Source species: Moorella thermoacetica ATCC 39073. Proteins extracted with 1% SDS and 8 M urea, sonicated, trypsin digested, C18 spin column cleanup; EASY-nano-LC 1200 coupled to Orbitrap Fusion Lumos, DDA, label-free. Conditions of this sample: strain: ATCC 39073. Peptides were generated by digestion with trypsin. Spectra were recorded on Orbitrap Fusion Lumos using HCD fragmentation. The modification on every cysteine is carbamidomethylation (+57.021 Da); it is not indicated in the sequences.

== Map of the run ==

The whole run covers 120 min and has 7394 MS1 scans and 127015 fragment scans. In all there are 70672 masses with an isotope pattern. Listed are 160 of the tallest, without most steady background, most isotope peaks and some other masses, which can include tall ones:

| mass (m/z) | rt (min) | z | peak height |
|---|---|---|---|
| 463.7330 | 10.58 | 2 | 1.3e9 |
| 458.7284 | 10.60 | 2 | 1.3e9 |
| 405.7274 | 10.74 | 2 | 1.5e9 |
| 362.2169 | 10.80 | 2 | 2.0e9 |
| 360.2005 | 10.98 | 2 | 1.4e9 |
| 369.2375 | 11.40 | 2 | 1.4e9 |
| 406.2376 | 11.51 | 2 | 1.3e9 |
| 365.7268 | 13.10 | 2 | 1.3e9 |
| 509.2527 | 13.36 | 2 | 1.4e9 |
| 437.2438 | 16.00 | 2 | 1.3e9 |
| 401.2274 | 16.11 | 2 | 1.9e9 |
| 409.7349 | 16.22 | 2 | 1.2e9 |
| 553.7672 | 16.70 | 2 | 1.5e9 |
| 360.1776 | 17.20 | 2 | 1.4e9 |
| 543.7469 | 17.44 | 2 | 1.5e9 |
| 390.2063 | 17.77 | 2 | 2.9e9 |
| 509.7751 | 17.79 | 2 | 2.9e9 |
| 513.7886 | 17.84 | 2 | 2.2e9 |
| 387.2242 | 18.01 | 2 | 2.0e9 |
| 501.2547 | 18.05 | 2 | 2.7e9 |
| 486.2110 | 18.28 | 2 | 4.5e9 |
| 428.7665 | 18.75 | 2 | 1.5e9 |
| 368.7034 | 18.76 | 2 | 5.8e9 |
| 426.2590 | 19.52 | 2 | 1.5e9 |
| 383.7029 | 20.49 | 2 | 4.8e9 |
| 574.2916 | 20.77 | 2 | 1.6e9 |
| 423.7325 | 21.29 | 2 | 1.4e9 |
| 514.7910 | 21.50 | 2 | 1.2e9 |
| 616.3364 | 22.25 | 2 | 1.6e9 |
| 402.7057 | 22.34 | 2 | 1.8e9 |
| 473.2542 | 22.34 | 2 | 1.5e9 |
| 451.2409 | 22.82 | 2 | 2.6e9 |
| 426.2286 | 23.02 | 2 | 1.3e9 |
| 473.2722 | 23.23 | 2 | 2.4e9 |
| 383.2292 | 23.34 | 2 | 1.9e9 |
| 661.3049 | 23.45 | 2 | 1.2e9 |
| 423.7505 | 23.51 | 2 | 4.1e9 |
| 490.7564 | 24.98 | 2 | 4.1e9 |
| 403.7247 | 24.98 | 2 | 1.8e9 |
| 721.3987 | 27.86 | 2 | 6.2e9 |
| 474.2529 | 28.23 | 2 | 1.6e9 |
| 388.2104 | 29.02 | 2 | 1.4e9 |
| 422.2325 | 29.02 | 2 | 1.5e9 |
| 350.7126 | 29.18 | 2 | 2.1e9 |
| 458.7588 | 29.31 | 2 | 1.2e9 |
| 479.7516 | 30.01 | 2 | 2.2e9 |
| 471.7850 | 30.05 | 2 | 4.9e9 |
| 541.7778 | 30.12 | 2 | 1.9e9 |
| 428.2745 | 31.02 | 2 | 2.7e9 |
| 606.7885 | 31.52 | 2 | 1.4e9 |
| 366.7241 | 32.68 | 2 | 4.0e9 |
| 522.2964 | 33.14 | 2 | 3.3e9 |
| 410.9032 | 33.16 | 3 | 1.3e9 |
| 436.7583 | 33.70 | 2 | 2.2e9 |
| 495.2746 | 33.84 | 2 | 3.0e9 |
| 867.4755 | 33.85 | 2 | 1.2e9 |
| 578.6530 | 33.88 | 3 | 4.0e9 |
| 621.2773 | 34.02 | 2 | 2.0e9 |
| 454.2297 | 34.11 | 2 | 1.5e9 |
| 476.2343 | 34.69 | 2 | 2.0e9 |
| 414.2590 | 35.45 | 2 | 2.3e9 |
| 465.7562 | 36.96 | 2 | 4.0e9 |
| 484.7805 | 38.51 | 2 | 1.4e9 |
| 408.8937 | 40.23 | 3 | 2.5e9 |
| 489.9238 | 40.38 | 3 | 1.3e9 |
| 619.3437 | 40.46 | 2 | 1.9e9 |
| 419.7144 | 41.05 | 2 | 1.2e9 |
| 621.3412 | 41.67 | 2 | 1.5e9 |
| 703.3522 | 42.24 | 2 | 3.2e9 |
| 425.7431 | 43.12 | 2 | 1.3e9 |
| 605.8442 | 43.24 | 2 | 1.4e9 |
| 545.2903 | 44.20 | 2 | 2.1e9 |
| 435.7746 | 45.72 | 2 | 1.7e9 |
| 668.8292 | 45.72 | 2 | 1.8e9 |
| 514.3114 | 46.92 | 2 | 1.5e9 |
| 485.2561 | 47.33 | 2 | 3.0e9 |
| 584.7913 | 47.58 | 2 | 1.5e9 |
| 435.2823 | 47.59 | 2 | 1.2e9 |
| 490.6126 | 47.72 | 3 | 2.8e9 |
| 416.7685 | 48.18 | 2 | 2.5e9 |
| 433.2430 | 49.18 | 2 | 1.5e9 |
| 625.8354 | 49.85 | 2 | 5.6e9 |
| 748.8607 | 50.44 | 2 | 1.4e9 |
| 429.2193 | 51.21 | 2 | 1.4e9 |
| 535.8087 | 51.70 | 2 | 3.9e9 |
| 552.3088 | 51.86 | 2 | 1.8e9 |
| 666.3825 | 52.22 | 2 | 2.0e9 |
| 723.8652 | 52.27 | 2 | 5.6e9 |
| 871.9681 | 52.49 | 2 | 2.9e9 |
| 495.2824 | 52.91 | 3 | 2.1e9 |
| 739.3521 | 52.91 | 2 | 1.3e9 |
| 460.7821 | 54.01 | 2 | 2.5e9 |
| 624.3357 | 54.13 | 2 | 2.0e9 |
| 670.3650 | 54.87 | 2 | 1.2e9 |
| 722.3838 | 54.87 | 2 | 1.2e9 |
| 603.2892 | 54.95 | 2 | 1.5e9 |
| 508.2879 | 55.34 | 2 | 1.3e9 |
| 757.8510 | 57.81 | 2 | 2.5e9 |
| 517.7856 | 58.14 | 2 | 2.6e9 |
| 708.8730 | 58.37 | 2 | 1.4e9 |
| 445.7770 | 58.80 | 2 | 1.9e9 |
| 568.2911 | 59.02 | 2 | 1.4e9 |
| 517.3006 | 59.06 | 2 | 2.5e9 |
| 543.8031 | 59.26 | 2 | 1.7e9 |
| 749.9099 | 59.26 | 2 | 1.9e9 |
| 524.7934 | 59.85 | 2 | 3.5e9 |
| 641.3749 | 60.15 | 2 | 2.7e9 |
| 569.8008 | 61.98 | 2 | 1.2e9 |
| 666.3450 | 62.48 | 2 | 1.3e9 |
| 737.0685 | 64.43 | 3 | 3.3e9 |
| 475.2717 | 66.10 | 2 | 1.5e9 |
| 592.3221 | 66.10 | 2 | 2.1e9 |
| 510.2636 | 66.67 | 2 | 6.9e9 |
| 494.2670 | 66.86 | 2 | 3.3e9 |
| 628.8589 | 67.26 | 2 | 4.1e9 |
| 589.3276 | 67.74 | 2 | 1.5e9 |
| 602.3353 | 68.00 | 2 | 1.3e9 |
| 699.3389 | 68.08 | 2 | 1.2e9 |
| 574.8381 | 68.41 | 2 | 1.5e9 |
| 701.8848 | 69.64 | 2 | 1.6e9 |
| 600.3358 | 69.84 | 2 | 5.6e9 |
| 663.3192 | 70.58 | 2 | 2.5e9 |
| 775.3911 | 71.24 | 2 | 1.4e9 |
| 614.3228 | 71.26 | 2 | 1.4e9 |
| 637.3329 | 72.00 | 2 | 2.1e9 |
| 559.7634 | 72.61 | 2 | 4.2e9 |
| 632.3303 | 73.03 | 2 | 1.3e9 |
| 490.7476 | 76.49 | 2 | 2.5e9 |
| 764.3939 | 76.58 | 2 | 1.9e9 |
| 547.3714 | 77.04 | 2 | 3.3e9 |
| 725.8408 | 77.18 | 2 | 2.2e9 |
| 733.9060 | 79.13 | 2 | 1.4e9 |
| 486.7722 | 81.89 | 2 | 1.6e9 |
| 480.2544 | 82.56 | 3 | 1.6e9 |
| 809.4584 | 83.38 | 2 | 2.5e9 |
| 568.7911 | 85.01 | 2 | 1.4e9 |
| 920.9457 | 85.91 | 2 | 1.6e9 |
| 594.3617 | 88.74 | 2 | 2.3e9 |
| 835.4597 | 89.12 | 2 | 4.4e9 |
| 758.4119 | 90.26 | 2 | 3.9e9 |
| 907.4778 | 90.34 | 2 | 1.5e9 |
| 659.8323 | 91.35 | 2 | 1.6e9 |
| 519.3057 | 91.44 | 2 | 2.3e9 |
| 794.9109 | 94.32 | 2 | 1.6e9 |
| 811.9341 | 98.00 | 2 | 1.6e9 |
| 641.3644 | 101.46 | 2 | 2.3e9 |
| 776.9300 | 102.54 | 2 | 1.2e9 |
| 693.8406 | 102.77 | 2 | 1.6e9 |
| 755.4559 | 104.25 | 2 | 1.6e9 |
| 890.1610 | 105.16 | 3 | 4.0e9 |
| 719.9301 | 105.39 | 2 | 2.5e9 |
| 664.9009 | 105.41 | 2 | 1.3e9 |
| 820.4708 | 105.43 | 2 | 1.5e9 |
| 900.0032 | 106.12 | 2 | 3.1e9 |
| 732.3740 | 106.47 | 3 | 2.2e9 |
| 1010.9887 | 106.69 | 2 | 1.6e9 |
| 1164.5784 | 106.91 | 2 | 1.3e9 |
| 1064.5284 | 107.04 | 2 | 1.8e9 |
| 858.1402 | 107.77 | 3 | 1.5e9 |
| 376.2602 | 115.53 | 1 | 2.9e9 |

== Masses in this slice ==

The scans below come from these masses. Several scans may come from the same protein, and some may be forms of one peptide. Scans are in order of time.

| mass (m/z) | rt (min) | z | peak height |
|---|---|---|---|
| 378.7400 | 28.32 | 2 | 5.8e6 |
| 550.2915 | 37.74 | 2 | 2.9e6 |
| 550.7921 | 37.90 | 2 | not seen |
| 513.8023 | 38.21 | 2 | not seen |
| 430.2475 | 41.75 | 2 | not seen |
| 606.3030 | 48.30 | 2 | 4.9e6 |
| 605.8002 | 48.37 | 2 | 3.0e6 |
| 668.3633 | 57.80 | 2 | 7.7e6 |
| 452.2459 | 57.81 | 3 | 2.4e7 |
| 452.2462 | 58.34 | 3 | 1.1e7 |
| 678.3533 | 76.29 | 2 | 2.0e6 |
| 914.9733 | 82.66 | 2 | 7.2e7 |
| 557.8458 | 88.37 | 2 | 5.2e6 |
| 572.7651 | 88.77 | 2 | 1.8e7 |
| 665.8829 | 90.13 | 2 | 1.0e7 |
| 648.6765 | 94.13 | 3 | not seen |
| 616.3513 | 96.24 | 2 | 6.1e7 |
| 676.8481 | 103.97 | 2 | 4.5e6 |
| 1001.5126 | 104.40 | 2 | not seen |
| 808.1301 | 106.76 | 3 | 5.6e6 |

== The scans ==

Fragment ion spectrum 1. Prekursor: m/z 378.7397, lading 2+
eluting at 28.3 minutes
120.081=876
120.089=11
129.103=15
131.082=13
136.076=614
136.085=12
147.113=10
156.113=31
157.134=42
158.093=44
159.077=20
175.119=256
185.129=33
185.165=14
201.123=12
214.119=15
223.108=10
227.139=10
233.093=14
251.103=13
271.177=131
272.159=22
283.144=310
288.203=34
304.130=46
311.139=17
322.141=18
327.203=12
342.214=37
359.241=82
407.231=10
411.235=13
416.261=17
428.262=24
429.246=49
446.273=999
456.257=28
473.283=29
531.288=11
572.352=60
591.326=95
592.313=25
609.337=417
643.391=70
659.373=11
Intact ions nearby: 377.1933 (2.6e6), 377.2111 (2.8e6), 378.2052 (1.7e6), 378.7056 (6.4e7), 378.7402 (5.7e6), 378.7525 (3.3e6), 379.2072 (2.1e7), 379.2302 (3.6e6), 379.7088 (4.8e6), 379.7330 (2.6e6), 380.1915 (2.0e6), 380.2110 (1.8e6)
Assignments: y1 (175.119); y3 (359.241); y4 (473.283); y5 (572.352); y6 (643.391); b2 (185.129); y1-NH3 (158.093); y3-NH3 (342.214); y4-NH3 (456.257); a2 (157.134)
Peptide call: IAVNLAR
Match probability: 85%
Not ruled out: IAVNALR - 5%
From: 2-octaprenylphenol hydroxylase (Moth_0233, Q2RLX1)

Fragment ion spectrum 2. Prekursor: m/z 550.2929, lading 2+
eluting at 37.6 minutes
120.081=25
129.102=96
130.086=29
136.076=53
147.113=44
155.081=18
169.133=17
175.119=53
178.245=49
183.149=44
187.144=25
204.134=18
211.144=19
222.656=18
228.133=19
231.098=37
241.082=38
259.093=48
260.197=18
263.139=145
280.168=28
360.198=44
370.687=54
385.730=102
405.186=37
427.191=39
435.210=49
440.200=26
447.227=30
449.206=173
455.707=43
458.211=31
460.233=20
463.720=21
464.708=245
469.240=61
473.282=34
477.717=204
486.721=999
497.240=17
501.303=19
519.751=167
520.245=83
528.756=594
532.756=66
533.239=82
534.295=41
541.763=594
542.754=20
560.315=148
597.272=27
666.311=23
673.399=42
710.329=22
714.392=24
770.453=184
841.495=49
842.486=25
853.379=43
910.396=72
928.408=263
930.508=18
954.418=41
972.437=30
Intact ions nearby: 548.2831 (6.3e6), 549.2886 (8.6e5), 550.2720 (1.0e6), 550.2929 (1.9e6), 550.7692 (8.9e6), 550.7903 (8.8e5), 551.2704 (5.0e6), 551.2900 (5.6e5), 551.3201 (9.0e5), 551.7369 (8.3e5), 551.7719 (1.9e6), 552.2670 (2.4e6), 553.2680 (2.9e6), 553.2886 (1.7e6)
Assignments: y1 (175.119); y3 (360.198); y4 (473.282); y5 (560.315); y6 (673.399); y7 (770.453); y7 2+ (385.730); y8 (841.495); b2 (259.093); b2-H2O (241.082); a2 (231.098)
Peptide call: EEAPLSLGQR
Match probability: 90%
Not ruled out: none in contention
From: 2-octaprenylphenol hydroxylase (Moth_0233, Q2RLX1)

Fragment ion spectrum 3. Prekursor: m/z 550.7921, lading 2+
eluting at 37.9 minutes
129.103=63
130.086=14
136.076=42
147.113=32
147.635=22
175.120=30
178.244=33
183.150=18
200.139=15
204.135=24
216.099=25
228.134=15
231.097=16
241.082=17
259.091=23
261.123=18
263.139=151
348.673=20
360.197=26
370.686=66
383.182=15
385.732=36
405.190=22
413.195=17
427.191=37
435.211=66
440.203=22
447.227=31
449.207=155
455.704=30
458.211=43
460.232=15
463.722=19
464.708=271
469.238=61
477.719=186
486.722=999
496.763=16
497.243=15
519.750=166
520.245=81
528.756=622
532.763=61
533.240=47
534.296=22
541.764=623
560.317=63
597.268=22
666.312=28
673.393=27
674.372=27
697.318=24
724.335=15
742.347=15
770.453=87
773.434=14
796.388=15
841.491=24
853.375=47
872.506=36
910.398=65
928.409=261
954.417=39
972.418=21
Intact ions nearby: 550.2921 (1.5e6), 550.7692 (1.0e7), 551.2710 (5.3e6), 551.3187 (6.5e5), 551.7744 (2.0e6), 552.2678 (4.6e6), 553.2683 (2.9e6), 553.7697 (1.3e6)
Assignments: y1 (175.120); y3 (360.197); y5 (560.317); y6 (673.393); y7 (770.453); y7 2+ (385.732); y8 (841.491); b2 (259.091); b2-H2O (241.082); a2 (231.097)
Peptide call: EEAPLSLGQR picked at isotope +1
Match probability: 80%
Not ruled out: none in contention
From: 2-octaprenylphenol hydroxylase (Moth_0233, Q2RLX1), if the peptide is right

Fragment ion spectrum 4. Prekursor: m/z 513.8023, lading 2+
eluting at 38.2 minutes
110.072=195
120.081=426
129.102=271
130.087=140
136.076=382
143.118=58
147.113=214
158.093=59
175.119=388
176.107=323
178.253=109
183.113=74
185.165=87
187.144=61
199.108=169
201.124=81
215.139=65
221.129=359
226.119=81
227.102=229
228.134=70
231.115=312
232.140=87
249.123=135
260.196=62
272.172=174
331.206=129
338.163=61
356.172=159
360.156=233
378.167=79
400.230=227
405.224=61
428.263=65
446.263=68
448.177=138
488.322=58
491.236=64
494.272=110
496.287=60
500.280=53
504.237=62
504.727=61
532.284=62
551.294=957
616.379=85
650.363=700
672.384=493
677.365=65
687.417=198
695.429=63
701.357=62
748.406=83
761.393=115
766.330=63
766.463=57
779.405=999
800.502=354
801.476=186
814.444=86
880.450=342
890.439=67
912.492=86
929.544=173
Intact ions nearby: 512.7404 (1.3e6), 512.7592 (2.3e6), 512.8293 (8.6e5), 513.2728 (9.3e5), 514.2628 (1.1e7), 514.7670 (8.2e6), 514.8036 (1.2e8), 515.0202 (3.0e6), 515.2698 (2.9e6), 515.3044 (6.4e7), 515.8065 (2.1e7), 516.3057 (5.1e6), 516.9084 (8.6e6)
Assignments: y1 (175.119); y4 (488.322); y5 (616.379); y6 (687.417); y7 (800.502); y8 (929.544); b2 (227.102); y1-NH3 (158.093); a2 (199.108)
Peptide call: PELAQTIVR
Match probability: 90%
Not ruled out: none in contention
From: Anti-sigma-factor antagonist (STAS) domain protein (Moth_1475, Q2RIF4)

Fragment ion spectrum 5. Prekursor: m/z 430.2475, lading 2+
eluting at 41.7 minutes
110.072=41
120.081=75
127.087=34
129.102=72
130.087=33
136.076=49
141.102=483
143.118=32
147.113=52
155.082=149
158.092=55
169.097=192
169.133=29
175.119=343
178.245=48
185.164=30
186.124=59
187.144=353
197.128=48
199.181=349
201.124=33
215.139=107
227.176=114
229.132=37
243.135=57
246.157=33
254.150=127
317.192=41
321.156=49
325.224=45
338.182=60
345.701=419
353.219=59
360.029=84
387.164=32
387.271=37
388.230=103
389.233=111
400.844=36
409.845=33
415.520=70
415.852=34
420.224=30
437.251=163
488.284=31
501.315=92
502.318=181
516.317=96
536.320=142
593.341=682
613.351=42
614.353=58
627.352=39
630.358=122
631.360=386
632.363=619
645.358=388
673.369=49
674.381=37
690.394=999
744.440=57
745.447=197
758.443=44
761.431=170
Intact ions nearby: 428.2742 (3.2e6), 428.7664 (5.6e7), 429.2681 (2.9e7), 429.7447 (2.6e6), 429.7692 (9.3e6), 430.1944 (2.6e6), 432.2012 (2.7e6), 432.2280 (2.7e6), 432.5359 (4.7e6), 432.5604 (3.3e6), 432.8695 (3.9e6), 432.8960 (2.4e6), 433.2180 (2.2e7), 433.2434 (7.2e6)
Assignments: y1 (175.119); y3 (387.271); y4 (516.317); y5 (645.358); y6 (758.443); b2 (215.139); y1-NH3 (158.092); y5-H2O (627.352); b2-H2O (197.128); a2 (187.144)
Peptide call: TLEELVR
Match probability: 99%
Not ruled out: none in contention
From: Flagellar Assembly Protein A N-terminal region domain-containing protein (MOTE_23290, A0A1J5NUE6, Neomoorella thermoacetica)
Probably co-isolated: LLELAAAR/2 at m/z 428.77, with b2 (227.176); y2 (246.157); y3 (317.192); y4 (388.230); y5 (501.315); y6 (630.358)

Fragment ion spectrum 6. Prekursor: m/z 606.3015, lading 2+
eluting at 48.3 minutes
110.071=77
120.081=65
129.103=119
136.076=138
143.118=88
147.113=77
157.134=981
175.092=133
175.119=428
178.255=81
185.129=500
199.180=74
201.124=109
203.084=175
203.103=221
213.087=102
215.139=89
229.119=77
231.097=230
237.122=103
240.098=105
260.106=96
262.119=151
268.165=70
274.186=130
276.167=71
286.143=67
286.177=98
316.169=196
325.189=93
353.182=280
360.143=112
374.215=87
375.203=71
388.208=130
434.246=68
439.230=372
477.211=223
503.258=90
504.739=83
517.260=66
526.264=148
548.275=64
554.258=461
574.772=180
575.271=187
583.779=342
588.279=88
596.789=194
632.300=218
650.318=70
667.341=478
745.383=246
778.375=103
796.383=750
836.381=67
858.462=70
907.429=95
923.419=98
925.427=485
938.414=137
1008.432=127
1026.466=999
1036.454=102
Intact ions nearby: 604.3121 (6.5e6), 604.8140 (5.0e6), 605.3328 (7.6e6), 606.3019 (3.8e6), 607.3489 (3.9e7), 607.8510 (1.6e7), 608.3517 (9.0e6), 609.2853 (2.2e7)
Assignments: y1 (175.119); y2 (276.167); y3 (439.230); y4 (554.258); y5 (667.341); y6 (796.383); y7 (925.427); y8 (1026.466); b2 (185.129); b3 (286.177); y5-NH3 (650.318); y6-H2O (778.375); y8-H2O 2+ (504.739); b3-H2O (268.165); a2 (157.134); internal-LD-CO (201.124); internal-TE-CO (203.103); internal-TE-H2O (213.087); internal-LT (215.139); internal-LD (229.119); internal-TE (231.097); internal-TEE (360.143); immonium Y (136.076)
Peptide call: ALTEELDYTR picked at isotope +1
Match probability: 99%
Not ruled out: none in contention
From: 2-octaprenylphenol hydroxylase (Moth_0233, Q2RLX1)

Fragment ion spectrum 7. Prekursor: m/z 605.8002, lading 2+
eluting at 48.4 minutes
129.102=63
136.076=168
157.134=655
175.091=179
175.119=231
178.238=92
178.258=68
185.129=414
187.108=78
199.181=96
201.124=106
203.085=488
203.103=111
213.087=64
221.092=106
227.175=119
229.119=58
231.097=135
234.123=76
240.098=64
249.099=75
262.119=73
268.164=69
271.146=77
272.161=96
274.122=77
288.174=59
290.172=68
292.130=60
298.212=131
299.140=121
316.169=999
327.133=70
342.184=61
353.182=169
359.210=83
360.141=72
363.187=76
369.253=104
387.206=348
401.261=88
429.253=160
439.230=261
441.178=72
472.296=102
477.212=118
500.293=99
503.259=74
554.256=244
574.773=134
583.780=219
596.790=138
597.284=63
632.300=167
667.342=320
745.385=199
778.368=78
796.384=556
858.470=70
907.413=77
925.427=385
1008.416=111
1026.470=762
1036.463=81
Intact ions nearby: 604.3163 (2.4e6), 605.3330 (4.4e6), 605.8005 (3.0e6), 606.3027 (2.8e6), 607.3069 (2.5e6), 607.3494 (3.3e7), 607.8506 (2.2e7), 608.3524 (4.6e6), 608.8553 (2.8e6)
Assignments: y1 (175.119); y3 (439.230); y4 (554.256); y5 (667.342); y6 (796.384); y7 (925.427); y8 (1026.470); b2 (185.129); y6-H2O (778.368); y7-H2O (907.413); b3-H2O (268.164); a2 (157.134); parent-NH3 2+ (597.284); internal-LD-CO (201.124); internal-TE-CO (203.103); internal-TE-H2O (213.087); internal-LD (229.119); internal-TE (231.097); internal-TEE (360.141); immonium Y (136.076)
Peptide call: ALTEELDYTR
Match probability: 99%
Not ruled out: none in contention
From: 2-octaprenylphenol hydroxylase (Moth_0233, Q2RLX1)

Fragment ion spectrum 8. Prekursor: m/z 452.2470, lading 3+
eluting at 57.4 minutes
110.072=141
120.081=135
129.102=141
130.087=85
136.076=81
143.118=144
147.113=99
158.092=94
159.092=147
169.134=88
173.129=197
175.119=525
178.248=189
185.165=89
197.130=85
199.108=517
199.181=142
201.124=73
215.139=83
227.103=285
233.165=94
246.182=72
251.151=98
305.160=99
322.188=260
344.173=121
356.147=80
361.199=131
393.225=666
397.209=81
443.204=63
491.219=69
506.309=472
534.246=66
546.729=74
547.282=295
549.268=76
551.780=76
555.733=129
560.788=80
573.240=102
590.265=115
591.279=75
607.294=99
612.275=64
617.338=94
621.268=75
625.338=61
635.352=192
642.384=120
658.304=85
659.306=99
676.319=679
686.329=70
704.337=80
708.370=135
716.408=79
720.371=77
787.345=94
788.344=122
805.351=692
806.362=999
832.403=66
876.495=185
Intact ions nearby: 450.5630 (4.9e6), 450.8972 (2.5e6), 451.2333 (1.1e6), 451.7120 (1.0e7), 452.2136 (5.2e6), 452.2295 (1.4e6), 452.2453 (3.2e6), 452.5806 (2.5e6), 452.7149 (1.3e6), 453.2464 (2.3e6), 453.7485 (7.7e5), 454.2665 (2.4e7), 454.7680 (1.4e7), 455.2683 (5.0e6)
Assignments: y1 (175.119); y2 (322.188); y3 (393.225); y4 (506.309); y5 (635.352); y8 (876.495); b6 (607.294); y1-NH3 (158.092); y2-NH3 (305.160); y5-H2O (617.338); b6-NH3 (590.265); b8-NH3 (832.403); immonium H (110.072); immonium F (120.081)
Peptide call: NNLHAGLELAFR
Match probability: 99%
Not ruled out: none in contention
From: Anti-sigma-factor antagonist (STAS) domain protein (Moth_1475, Q2RIF4)

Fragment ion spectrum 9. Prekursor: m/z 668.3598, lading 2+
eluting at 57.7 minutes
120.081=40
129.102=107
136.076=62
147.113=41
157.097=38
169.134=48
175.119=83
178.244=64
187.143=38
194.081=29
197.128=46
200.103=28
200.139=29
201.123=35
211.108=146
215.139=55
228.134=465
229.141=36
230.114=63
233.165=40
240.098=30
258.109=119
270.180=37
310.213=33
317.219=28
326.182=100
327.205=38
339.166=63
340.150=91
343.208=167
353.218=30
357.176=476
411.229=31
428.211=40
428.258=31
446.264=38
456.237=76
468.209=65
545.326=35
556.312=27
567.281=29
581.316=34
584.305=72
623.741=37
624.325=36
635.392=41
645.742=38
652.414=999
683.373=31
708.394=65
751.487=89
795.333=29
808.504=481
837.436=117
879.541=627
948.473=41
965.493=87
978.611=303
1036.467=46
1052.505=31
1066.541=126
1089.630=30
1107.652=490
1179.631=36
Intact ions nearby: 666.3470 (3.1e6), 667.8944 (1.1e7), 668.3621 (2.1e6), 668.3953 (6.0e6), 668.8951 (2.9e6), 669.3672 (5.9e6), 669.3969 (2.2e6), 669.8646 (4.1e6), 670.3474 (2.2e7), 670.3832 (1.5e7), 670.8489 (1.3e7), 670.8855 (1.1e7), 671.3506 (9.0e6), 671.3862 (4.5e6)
Assignments: y1 (147.113); y3 (317.219); y4 (446.264); y5 (545.326); y6 (708.394); y7 (837.436); y8 (965.493); y9 (1066.541); y10 (1179.631); b2 (157.097); b3 (270.180); y8-NH3 (948.473); y10-H2O 2+ (581.316); b4-H2O (353.218); a2 (129.102); immonium Y (136.076)
Peptide call: GVLTQEYVEAVK
Match probability: 90%
Not ruled out: none in contention
From: 2-octaprenylphenol hydroxylase (Moth_0233, Q2RLX1)
Probably co-isolated: VQEVAGVPVLPAR/2 at m/z 667.89, with y1 (175.119); b2 (228.134); y3 (343.208); b3 (357.176); b6 (584.305); y6 (652.414); b7 (683.373); y7 (751.487); y8 (808.504); y9 (879.541); y10 (978.611); b11 (1089.630); y11 (1107.652)

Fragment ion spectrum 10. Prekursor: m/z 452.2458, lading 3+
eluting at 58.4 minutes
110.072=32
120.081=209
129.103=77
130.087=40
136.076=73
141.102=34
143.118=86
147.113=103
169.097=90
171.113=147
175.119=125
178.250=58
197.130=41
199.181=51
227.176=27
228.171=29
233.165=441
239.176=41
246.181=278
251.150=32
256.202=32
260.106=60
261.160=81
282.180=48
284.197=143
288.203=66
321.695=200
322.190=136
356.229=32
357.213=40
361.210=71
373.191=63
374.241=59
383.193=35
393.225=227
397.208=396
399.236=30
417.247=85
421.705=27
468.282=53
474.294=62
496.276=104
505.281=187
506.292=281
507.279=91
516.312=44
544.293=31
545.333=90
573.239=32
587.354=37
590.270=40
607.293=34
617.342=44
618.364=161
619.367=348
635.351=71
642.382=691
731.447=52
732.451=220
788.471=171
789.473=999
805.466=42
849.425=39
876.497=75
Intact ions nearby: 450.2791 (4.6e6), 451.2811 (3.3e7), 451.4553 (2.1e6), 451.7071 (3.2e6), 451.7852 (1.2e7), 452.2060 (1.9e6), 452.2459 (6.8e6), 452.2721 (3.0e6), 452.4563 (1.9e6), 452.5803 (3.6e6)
Same precursor as scan 8. The peaks in common include that scan's b6, y1, y2, y3, y5 and y8.
Assignments: y1 (175.119); y2 (322.190); y3 (393.225); y5 (635.351); y7 (805.466); y8 (876.497); y9 2+ (507.279); b6 (607.293); b8 (849.425); y5-H2O (617.342); b6-NH3 (590.270); immonium H (110.072); immonium F (120.081)
Peptide call: NNLHAGLELAFR
Match probability: 90%
Not ruled out: none in contention
From: Anti-sigma-factor antagonist (STAS) domain protein (Moth_1475, Q2RIF4)
Probably co-isolated: IFPAIDVK/2 at m/z 451.77, with y1 (147.113); y2 (246.181); b2 (261.160); y3 (361.210); y4 (474.294); y5 (545.333); y6 (642.382)

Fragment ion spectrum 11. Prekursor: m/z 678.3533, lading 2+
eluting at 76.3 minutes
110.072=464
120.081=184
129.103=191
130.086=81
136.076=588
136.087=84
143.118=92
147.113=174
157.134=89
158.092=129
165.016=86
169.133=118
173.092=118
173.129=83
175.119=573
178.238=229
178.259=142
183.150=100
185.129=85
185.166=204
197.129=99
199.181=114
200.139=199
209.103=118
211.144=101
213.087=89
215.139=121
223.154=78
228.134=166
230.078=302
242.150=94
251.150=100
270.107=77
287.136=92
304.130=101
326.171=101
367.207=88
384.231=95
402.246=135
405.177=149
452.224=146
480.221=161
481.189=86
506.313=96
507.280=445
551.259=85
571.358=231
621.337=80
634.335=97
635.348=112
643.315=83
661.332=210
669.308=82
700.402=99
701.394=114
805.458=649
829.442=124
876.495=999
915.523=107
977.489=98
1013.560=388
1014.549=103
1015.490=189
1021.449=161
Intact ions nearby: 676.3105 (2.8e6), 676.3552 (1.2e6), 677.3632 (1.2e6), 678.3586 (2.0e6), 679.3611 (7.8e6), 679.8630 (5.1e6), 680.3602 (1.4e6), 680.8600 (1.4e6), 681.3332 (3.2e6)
Relative to scan 8, this peptide measures about 0.97 Da heavier. Shared peaks include scan 8's y1, y4, y5 and y8.
Assignments: y1 (175.119); y4 (506.313); y5 (635.348); y7 (805.458); y8 (876.495); y9 (1013.560); y9 2+ (507.280); y11 2+ (621.337); b2 (230.078); b4 (480.221); b5 (551.259); y1-NH3 (158.092); a4 (452.224); internal-LA-CO (157.134); internal-LA (185.129); internal-HA (209.103); internal-LH-CO (223.154); internal-AGL (242.150); internal-LH (251.150); immonium H (110.072); immonium F (120.081)
Peptide call: NN[+0.9840]LHAGLELAFR
Match probability: 75%
Not ruled out: N[+0.9840]NLHAGLELAFR - 10%
From: Anti-sigma-factor antagonist (STAS) domain protein (Moth_1475, Q2RIF4)

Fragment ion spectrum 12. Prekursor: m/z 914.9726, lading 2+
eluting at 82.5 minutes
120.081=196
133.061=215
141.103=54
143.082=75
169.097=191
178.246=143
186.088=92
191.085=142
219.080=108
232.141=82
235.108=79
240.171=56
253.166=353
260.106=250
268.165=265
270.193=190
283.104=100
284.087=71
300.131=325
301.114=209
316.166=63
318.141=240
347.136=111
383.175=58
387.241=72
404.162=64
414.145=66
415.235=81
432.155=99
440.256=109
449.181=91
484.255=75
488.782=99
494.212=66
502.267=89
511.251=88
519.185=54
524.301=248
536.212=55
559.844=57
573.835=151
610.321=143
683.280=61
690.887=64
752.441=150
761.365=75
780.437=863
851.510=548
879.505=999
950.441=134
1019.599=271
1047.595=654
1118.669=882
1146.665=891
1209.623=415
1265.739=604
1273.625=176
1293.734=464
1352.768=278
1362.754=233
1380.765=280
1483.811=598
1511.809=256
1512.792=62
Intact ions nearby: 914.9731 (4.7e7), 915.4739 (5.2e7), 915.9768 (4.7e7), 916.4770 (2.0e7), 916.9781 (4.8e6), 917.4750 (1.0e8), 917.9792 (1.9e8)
Assignments: no assignments
Peptide call: no peptide assigned

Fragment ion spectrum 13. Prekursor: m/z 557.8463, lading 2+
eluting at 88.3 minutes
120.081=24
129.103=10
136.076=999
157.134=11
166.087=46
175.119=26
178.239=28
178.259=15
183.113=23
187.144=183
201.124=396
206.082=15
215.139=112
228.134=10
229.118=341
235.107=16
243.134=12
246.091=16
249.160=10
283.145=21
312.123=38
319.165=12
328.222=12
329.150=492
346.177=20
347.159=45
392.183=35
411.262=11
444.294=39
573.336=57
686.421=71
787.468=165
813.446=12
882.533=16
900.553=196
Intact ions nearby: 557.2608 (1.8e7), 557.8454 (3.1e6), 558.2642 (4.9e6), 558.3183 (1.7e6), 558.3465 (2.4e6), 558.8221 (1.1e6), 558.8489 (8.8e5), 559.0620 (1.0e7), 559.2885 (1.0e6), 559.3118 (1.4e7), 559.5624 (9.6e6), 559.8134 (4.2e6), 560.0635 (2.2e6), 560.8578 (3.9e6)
Assignments: y1 (175.119); y4 (444.294); y5 (573.336); y6 (686.421); y7 (787.468); y8 (900.553); b2 (215.139); b3 (328.222); y8-H2O (882.533); b4-H2O (411.262); a2 (187.144)
Peptide call: TLLTLEGLVR
Match probability: 99%
Not ruled out: none in contention
From: 2-octaprenylphenol hydroxylase (Moth_0233, Q2RLX1)

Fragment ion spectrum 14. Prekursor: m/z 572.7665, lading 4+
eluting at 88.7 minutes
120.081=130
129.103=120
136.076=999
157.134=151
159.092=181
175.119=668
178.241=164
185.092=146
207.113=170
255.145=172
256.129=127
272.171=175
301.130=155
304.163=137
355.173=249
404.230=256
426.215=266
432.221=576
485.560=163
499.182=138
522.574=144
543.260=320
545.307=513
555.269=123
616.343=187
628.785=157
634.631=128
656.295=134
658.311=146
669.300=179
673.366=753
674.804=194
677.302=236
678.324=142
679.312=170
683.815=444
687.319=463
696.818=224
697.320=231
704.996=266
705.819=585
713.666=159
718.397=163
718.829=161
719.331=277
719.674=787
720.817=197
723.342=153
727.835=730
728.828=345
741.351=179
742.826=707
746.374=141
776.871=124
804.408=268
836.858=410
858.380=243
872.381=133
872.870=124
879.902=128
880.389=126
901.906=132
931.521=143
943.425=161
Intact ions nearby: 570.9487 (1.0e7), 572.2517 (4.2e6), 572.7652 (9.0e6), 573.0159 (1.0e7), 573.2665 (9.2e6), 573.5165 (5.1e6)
Assignments: no assignments
Peptide call: none found

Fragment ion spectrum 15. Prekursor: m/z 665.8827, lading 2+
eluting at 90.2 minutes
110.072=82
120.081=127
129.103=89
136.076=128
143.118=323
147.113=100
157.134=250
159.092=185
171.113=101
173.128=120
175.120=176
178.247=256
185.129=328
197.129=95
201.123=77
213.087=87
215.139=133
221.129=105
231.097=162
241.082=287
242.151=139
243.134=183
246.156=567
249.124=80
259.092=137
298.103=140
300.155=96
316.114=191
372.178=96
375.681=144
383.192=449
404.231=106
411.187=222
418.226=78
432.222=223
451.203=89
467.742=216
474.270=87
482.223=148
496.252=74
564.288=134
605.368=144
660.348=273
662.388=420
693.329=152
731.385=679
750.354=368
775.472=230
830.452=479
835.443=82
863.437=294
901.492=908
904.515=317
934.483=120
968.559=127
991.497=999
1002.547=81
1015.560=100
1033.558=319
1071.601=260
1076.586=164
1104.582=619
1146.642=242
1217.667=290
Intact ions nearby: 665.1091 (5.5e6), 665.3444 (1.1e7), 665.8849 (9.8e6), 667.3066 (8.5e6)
Assignments: y1 (147.113); y5 (605.368); y6 (662.388); y7 (775.472); y8 (904.515); y9 (1033.558); y10 (1146.642); b2 (185.129); y1-H2O (129.103); a2 (157.134); immonium F (120.081)
Peptide call: LALEELGPTFIK
Match probability: 99%
Not ruled out: none in contention
From: 2-octaprenylphenol hydroxylase (Moth_0233, Q2RLX1)
Probably co-isolated: EEGIAVAWLDAR/2 at m/z 665.34, with y1 (175.120); y2 (246.156); b2 (259.092); b3 (316.114); y4 (474.270); y5 (660.348); y6 (731.385); y7 (830.452); y8 (901.492); y10 (1071.601)

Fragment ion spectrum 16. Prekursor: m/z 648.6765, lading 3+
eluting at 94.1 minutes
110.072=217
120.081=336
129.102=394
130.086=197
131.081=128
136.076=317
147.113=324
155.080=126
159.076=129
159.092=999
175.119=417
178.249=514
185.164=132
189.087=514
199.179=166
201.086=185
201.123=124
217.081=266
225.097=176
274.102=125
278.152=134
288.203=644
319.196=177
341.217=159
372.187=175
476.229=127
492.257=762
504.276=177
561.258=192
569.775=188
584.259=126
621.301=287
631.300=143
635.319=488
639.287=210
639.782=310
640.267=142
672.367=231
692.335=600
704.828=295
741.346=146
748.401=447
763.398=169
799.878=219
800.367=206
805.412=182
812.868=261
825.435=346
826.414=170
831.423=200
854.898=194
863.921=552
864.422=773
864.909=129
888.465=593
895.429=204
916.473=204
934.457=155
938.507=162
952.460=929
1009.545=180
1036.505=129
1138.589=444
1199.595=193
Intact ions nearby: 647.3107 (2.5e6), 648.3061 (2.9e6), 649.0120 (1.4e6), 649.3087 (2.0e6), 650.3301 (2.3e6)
Assignments: y1 (175.119); y4 (492.257); y5 (621.301); y6 (692.335); y7 (805.412); y8 (934.457); b7 (825.435); b8 (938.507); b9 (1009.545); b10 (1138.589); immonium Y (136.076)
Peptide call: KLDPELELAELAEPYGR picked at isotope +1
Match probability: 99%
Not ruled out: none in contention
From: 2-octaprenylphenol hydroxylase (Moth_0233, Q2RLX1)

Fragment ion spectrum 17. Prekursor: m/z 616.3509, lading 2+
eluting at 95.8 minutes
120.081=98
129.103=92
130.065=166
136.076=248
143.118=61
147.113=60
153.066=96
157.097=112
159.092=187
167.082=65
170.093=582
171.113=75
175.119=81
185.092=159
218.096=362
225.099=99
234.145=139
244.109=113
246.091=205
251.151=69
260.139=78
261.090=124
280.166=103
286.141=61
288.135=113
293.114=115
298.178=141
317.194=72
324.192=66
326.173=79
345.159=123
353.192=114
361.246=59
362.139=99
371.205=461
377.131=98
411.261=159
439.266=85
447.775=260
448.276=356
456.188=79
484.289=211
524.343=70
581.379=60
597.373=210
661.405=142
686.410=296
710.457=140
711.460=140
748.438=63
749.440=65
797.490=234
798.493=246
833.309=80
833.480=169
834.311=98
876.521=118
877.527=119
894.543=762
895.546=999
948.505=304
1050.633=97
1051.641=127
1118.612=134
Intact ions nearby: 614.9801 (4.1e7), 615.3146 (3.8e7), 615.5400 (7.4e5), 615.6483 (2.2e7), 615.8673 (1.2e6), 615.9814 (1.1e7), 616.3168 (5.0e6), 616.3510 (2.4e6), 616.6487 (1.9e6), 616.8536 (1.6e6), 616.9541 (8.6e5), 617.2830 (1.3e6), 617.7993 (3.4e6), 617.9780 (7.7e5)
Assignments: y1 (147.113); y3 (361.246); y6 (686.410); y7 (833.480); y8 (948.505); y10 (1118.612); b2 (171.113); y1-H2O (129.103); a2 (143.118); immonium F (120.081)
Peptide call: LGIDFPDIITK
Match probability: 90%
Not ruled out: none in contention
From: Anti-sigma-factor antagonist (STAS) domain protein (Moth_1475, Q2RIF4)

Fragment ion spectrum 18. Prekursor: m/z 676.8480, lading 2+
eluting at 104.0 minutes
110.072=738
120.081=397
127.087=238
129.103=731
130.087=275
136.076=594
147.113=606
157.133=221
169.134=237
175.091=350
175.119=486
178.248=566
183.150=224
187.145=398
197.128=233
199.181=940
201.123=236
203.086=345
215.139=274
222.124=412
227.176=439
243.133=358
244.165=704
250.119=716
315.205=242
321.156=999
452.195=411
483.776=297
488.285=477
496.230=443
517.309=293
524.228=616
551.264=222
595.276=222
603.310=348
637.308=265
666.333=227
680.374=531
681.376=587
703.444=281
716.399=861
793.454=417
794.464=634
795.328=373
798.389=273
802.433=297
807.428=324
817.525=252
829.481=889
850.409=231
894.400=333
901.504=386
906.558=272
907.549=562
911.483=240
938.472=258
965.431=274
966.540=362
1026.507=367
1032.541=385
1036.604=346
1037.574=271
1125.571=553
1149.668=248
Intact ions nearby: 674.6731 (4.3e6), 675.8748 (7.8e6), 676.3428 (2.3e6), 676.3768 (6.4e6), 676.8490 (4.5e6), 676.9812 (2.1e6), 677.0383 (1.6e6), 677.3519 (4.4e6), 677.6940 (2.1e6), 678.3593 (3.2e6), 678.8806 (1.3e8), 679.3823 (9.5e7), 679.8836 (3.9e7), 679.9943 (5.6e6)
Assignments: y1 (175.119); y4 (488.285); y5 (603.310); y6 (716.399); y7 (829.481); y8 (966.540); y8 2+ (483.776); b4 (524.228); b5 (637.308); a4 (496.230); immonium H (110.072); immonium F (120.081)
Peptide call: [-17.0265]-QFQHLLDLAER
Match probability: 80%
Not ruled out: none in contention
From: 2-octaprenylphenol hydroxylase (Moth_0233, Q2RLX1), if the peptide is right

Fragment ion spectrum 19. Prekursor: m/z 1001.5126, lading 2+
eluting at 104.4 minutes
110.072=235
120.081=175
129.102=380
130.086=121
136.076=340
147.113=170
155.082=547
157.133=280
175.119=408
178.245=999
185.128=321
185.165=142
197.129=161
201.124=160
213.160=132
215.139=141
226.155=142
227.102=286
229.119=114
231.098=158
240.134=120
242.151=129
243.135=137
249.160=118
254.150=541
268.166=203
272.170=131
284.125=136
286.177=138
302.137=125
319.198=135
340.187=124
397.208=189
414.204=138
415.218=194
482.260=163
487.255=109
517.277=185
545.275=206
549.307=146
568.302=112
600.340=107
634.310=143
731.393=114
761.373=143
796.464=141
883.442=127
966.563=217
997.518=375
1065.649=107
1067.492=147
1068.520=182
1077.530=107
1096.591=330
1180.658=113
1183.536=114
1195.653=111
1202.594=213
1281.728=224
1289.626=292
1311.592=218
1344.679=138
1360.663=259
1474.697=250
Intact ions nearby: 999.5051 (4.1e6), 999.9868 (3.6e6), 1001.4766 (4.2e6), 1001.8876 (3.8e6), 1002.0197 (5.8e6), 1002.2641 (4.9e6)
Assignments: y1 (175.119); y2 (272.170); y5 (600.340); y6 (731.393); y10 (1202.594); y11 (1289.626); y12 (1360.663); b2 (185.128); b3 (286.177); b4 (415.218); b3-H2O (268.166); b4-H2O (397.208); a2 (157.133)
Peptide call: ALTENLASGWEVMQSLPR
Match probability: 95%
Not ruled out: none in contention
From: 2-octaprenylphenol hydroxylase (Moth_0233, Q2RLX1)

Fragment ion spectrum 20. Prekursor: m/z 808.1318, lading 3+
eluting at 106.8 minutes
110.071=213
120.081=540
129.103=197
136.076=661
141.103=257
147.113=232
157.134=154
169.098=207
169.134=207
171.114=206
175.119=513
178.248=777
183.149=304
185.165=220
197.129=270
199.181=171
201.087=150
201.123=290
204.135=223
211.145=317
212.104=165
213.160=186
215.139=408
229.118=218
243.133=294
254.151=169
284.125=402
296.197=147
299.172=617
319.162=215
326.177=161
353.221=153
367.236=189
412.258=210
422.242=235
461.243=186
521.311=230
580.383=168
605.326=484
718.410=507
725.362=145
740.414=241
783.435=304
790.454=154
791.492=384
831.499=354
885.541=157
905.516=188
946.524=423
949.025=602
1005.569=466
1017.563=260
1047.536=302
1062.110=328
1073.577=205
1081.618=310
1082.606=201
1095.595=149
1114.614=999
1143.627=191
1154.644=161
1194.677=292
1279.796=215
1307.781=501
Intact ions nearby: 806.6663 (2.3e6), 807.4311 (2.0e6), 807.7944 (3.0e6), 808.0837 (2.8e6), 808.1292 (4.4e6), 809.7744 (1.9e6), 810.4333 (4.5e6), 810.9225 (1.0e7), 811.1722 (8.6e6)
Assignments: y1 (175.119); y5 (605.326); y6 (718.410); y7 (831.499); y8 (946.524); y9 (1017.563); y10 (1114.614); y16 2+ (905.516); y17 2+ (949.025); y18 2+ (1005.569); y19 2+ (1062.110); y21 2+ (1154.644); b2 (171.114); b3 (299.172); b4 (412.258); b10 (1081.618); b11 (1194.677); b12 (1307.781); internal-PAD (284.125)
Peptide call: LGQLLSTRPDLLPADIISELTR picked at isotope +1
Match probability: 99%
Not ruled out: none in contention
From: 2-octaprenylphenol hydroxylase (Moth_0233, Q2RLX1)

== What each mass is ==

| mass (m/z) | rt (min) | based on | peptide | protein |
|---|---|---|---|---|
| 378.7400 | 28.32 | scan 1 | IAVNLAR | 2-octaprenylphenol hydroxylase (Q2RLX1) |
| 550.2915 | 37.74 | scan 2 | EEAPLSLGQR | 2-octaprenylphenol hydroxylase (Q2RLX1) |
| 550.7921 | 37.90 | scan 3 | EEAPLSLGQR picked at isotope +1 (uncertain) | 2-octaprenylphenol hydroxylase (Q2RLX1), if the peptide is right |
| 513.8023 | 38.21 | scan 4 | PELAQTIVR | Anti-sigma-factor antagonist (STAS) domain protein (Q2RIF4) |
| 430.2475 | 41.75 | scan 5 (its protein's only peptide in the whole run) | TLEELVR | Flagellar Assembly Protein A N-terminal region domain-containing protein (A0A1J5NUE6) (rests on one peptide) |
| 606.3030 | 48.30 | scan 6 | ALTEELDYTR picked at isotope +1 | 2-octaprenylphenol hydroxylase (Q2RLX1) |
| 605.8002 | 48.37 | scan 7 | ALTEELDYTR | 2-octaprenylphenol hydroxylase (Q2RLX1) |
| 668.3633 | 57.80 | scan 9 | GVLTQEYVEAVK | 2-octaprenylphenol hydroxylase (Q2RLX1) |
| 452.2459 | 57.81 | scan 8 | NNLHAGLELAFR | Anti-sigma-factor antagonist (STAS) domain protein (Q2RIF4) |
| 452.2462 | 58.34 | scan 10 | NNLHAGLELAFR | Anti-sigma-factor antagonist (STAS) domain protein (Q2RIF4) |
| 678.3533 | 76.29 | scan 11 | NN[+0.9840]LHAGLELAFR (site uncertain) | Anti-sigma-factor antagonist (STAS) domain protein (Q2RIF4) |
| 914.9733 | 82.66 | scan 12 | unlabelled | - |
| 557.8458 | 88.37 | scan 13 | TLLTLEGLVR | 2-octaprenylphenol hydroxylase (Q2RLX1) |
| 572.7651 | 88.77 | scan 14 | unlabelled | - |
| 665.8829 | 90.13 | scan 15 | LALEELGPTFIK | 2-octaprenylphenol hydroxylase (Q2RLX1) |
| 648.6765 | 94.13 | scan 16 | KLDPELELAELAEPYGR picked at isotope +1 | 2-octaprenylphenol hydroxylase (Q2RLX1) |
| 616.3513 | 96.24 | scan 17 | LGIDFPDIITK | Anti-sigma-factor antagonist (STAS) domain protein (Q2RIF4) |
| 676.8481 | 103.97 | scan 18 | [-17.0265]-QFQHLLDLAER (uncertain) | 2-octaprenylphenol hydroxylase (Q2RLX1), if the peptide is right |
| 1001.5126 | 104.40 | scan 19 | ALTENLASGWEVMQSLPR | 2-octaprenylphenol hydroxylase (Q2RLX1) |
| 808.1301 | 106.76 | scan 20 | LGQLLSTRPDLLPADIISELTR picked at isotope +1 | 2-octaprenylphenol hydroxylase (Q2RLX1) |

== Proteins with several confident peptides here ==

- Scans 1, 2, 6, 7, 9, 13, 15, 16, 19 and 20: 9 peptides of 2-octaprenylphenol hydroxylase (Moth_0233, Q2RLX1). These scans cover residues 44-53, 56-89, 194-203, 234-245, 262-268, 399-425 and 440-457 of its 554 residues. Scans 3 and 18 may belong here too.
- Scans 4, 8, 10, 11 and 17: 3 peptides of Anti-sigma-factor antagonist (STAS) domain protein (Moth_1475, Q2RIF4). These scans cover residues 227-258 of its 272 residues.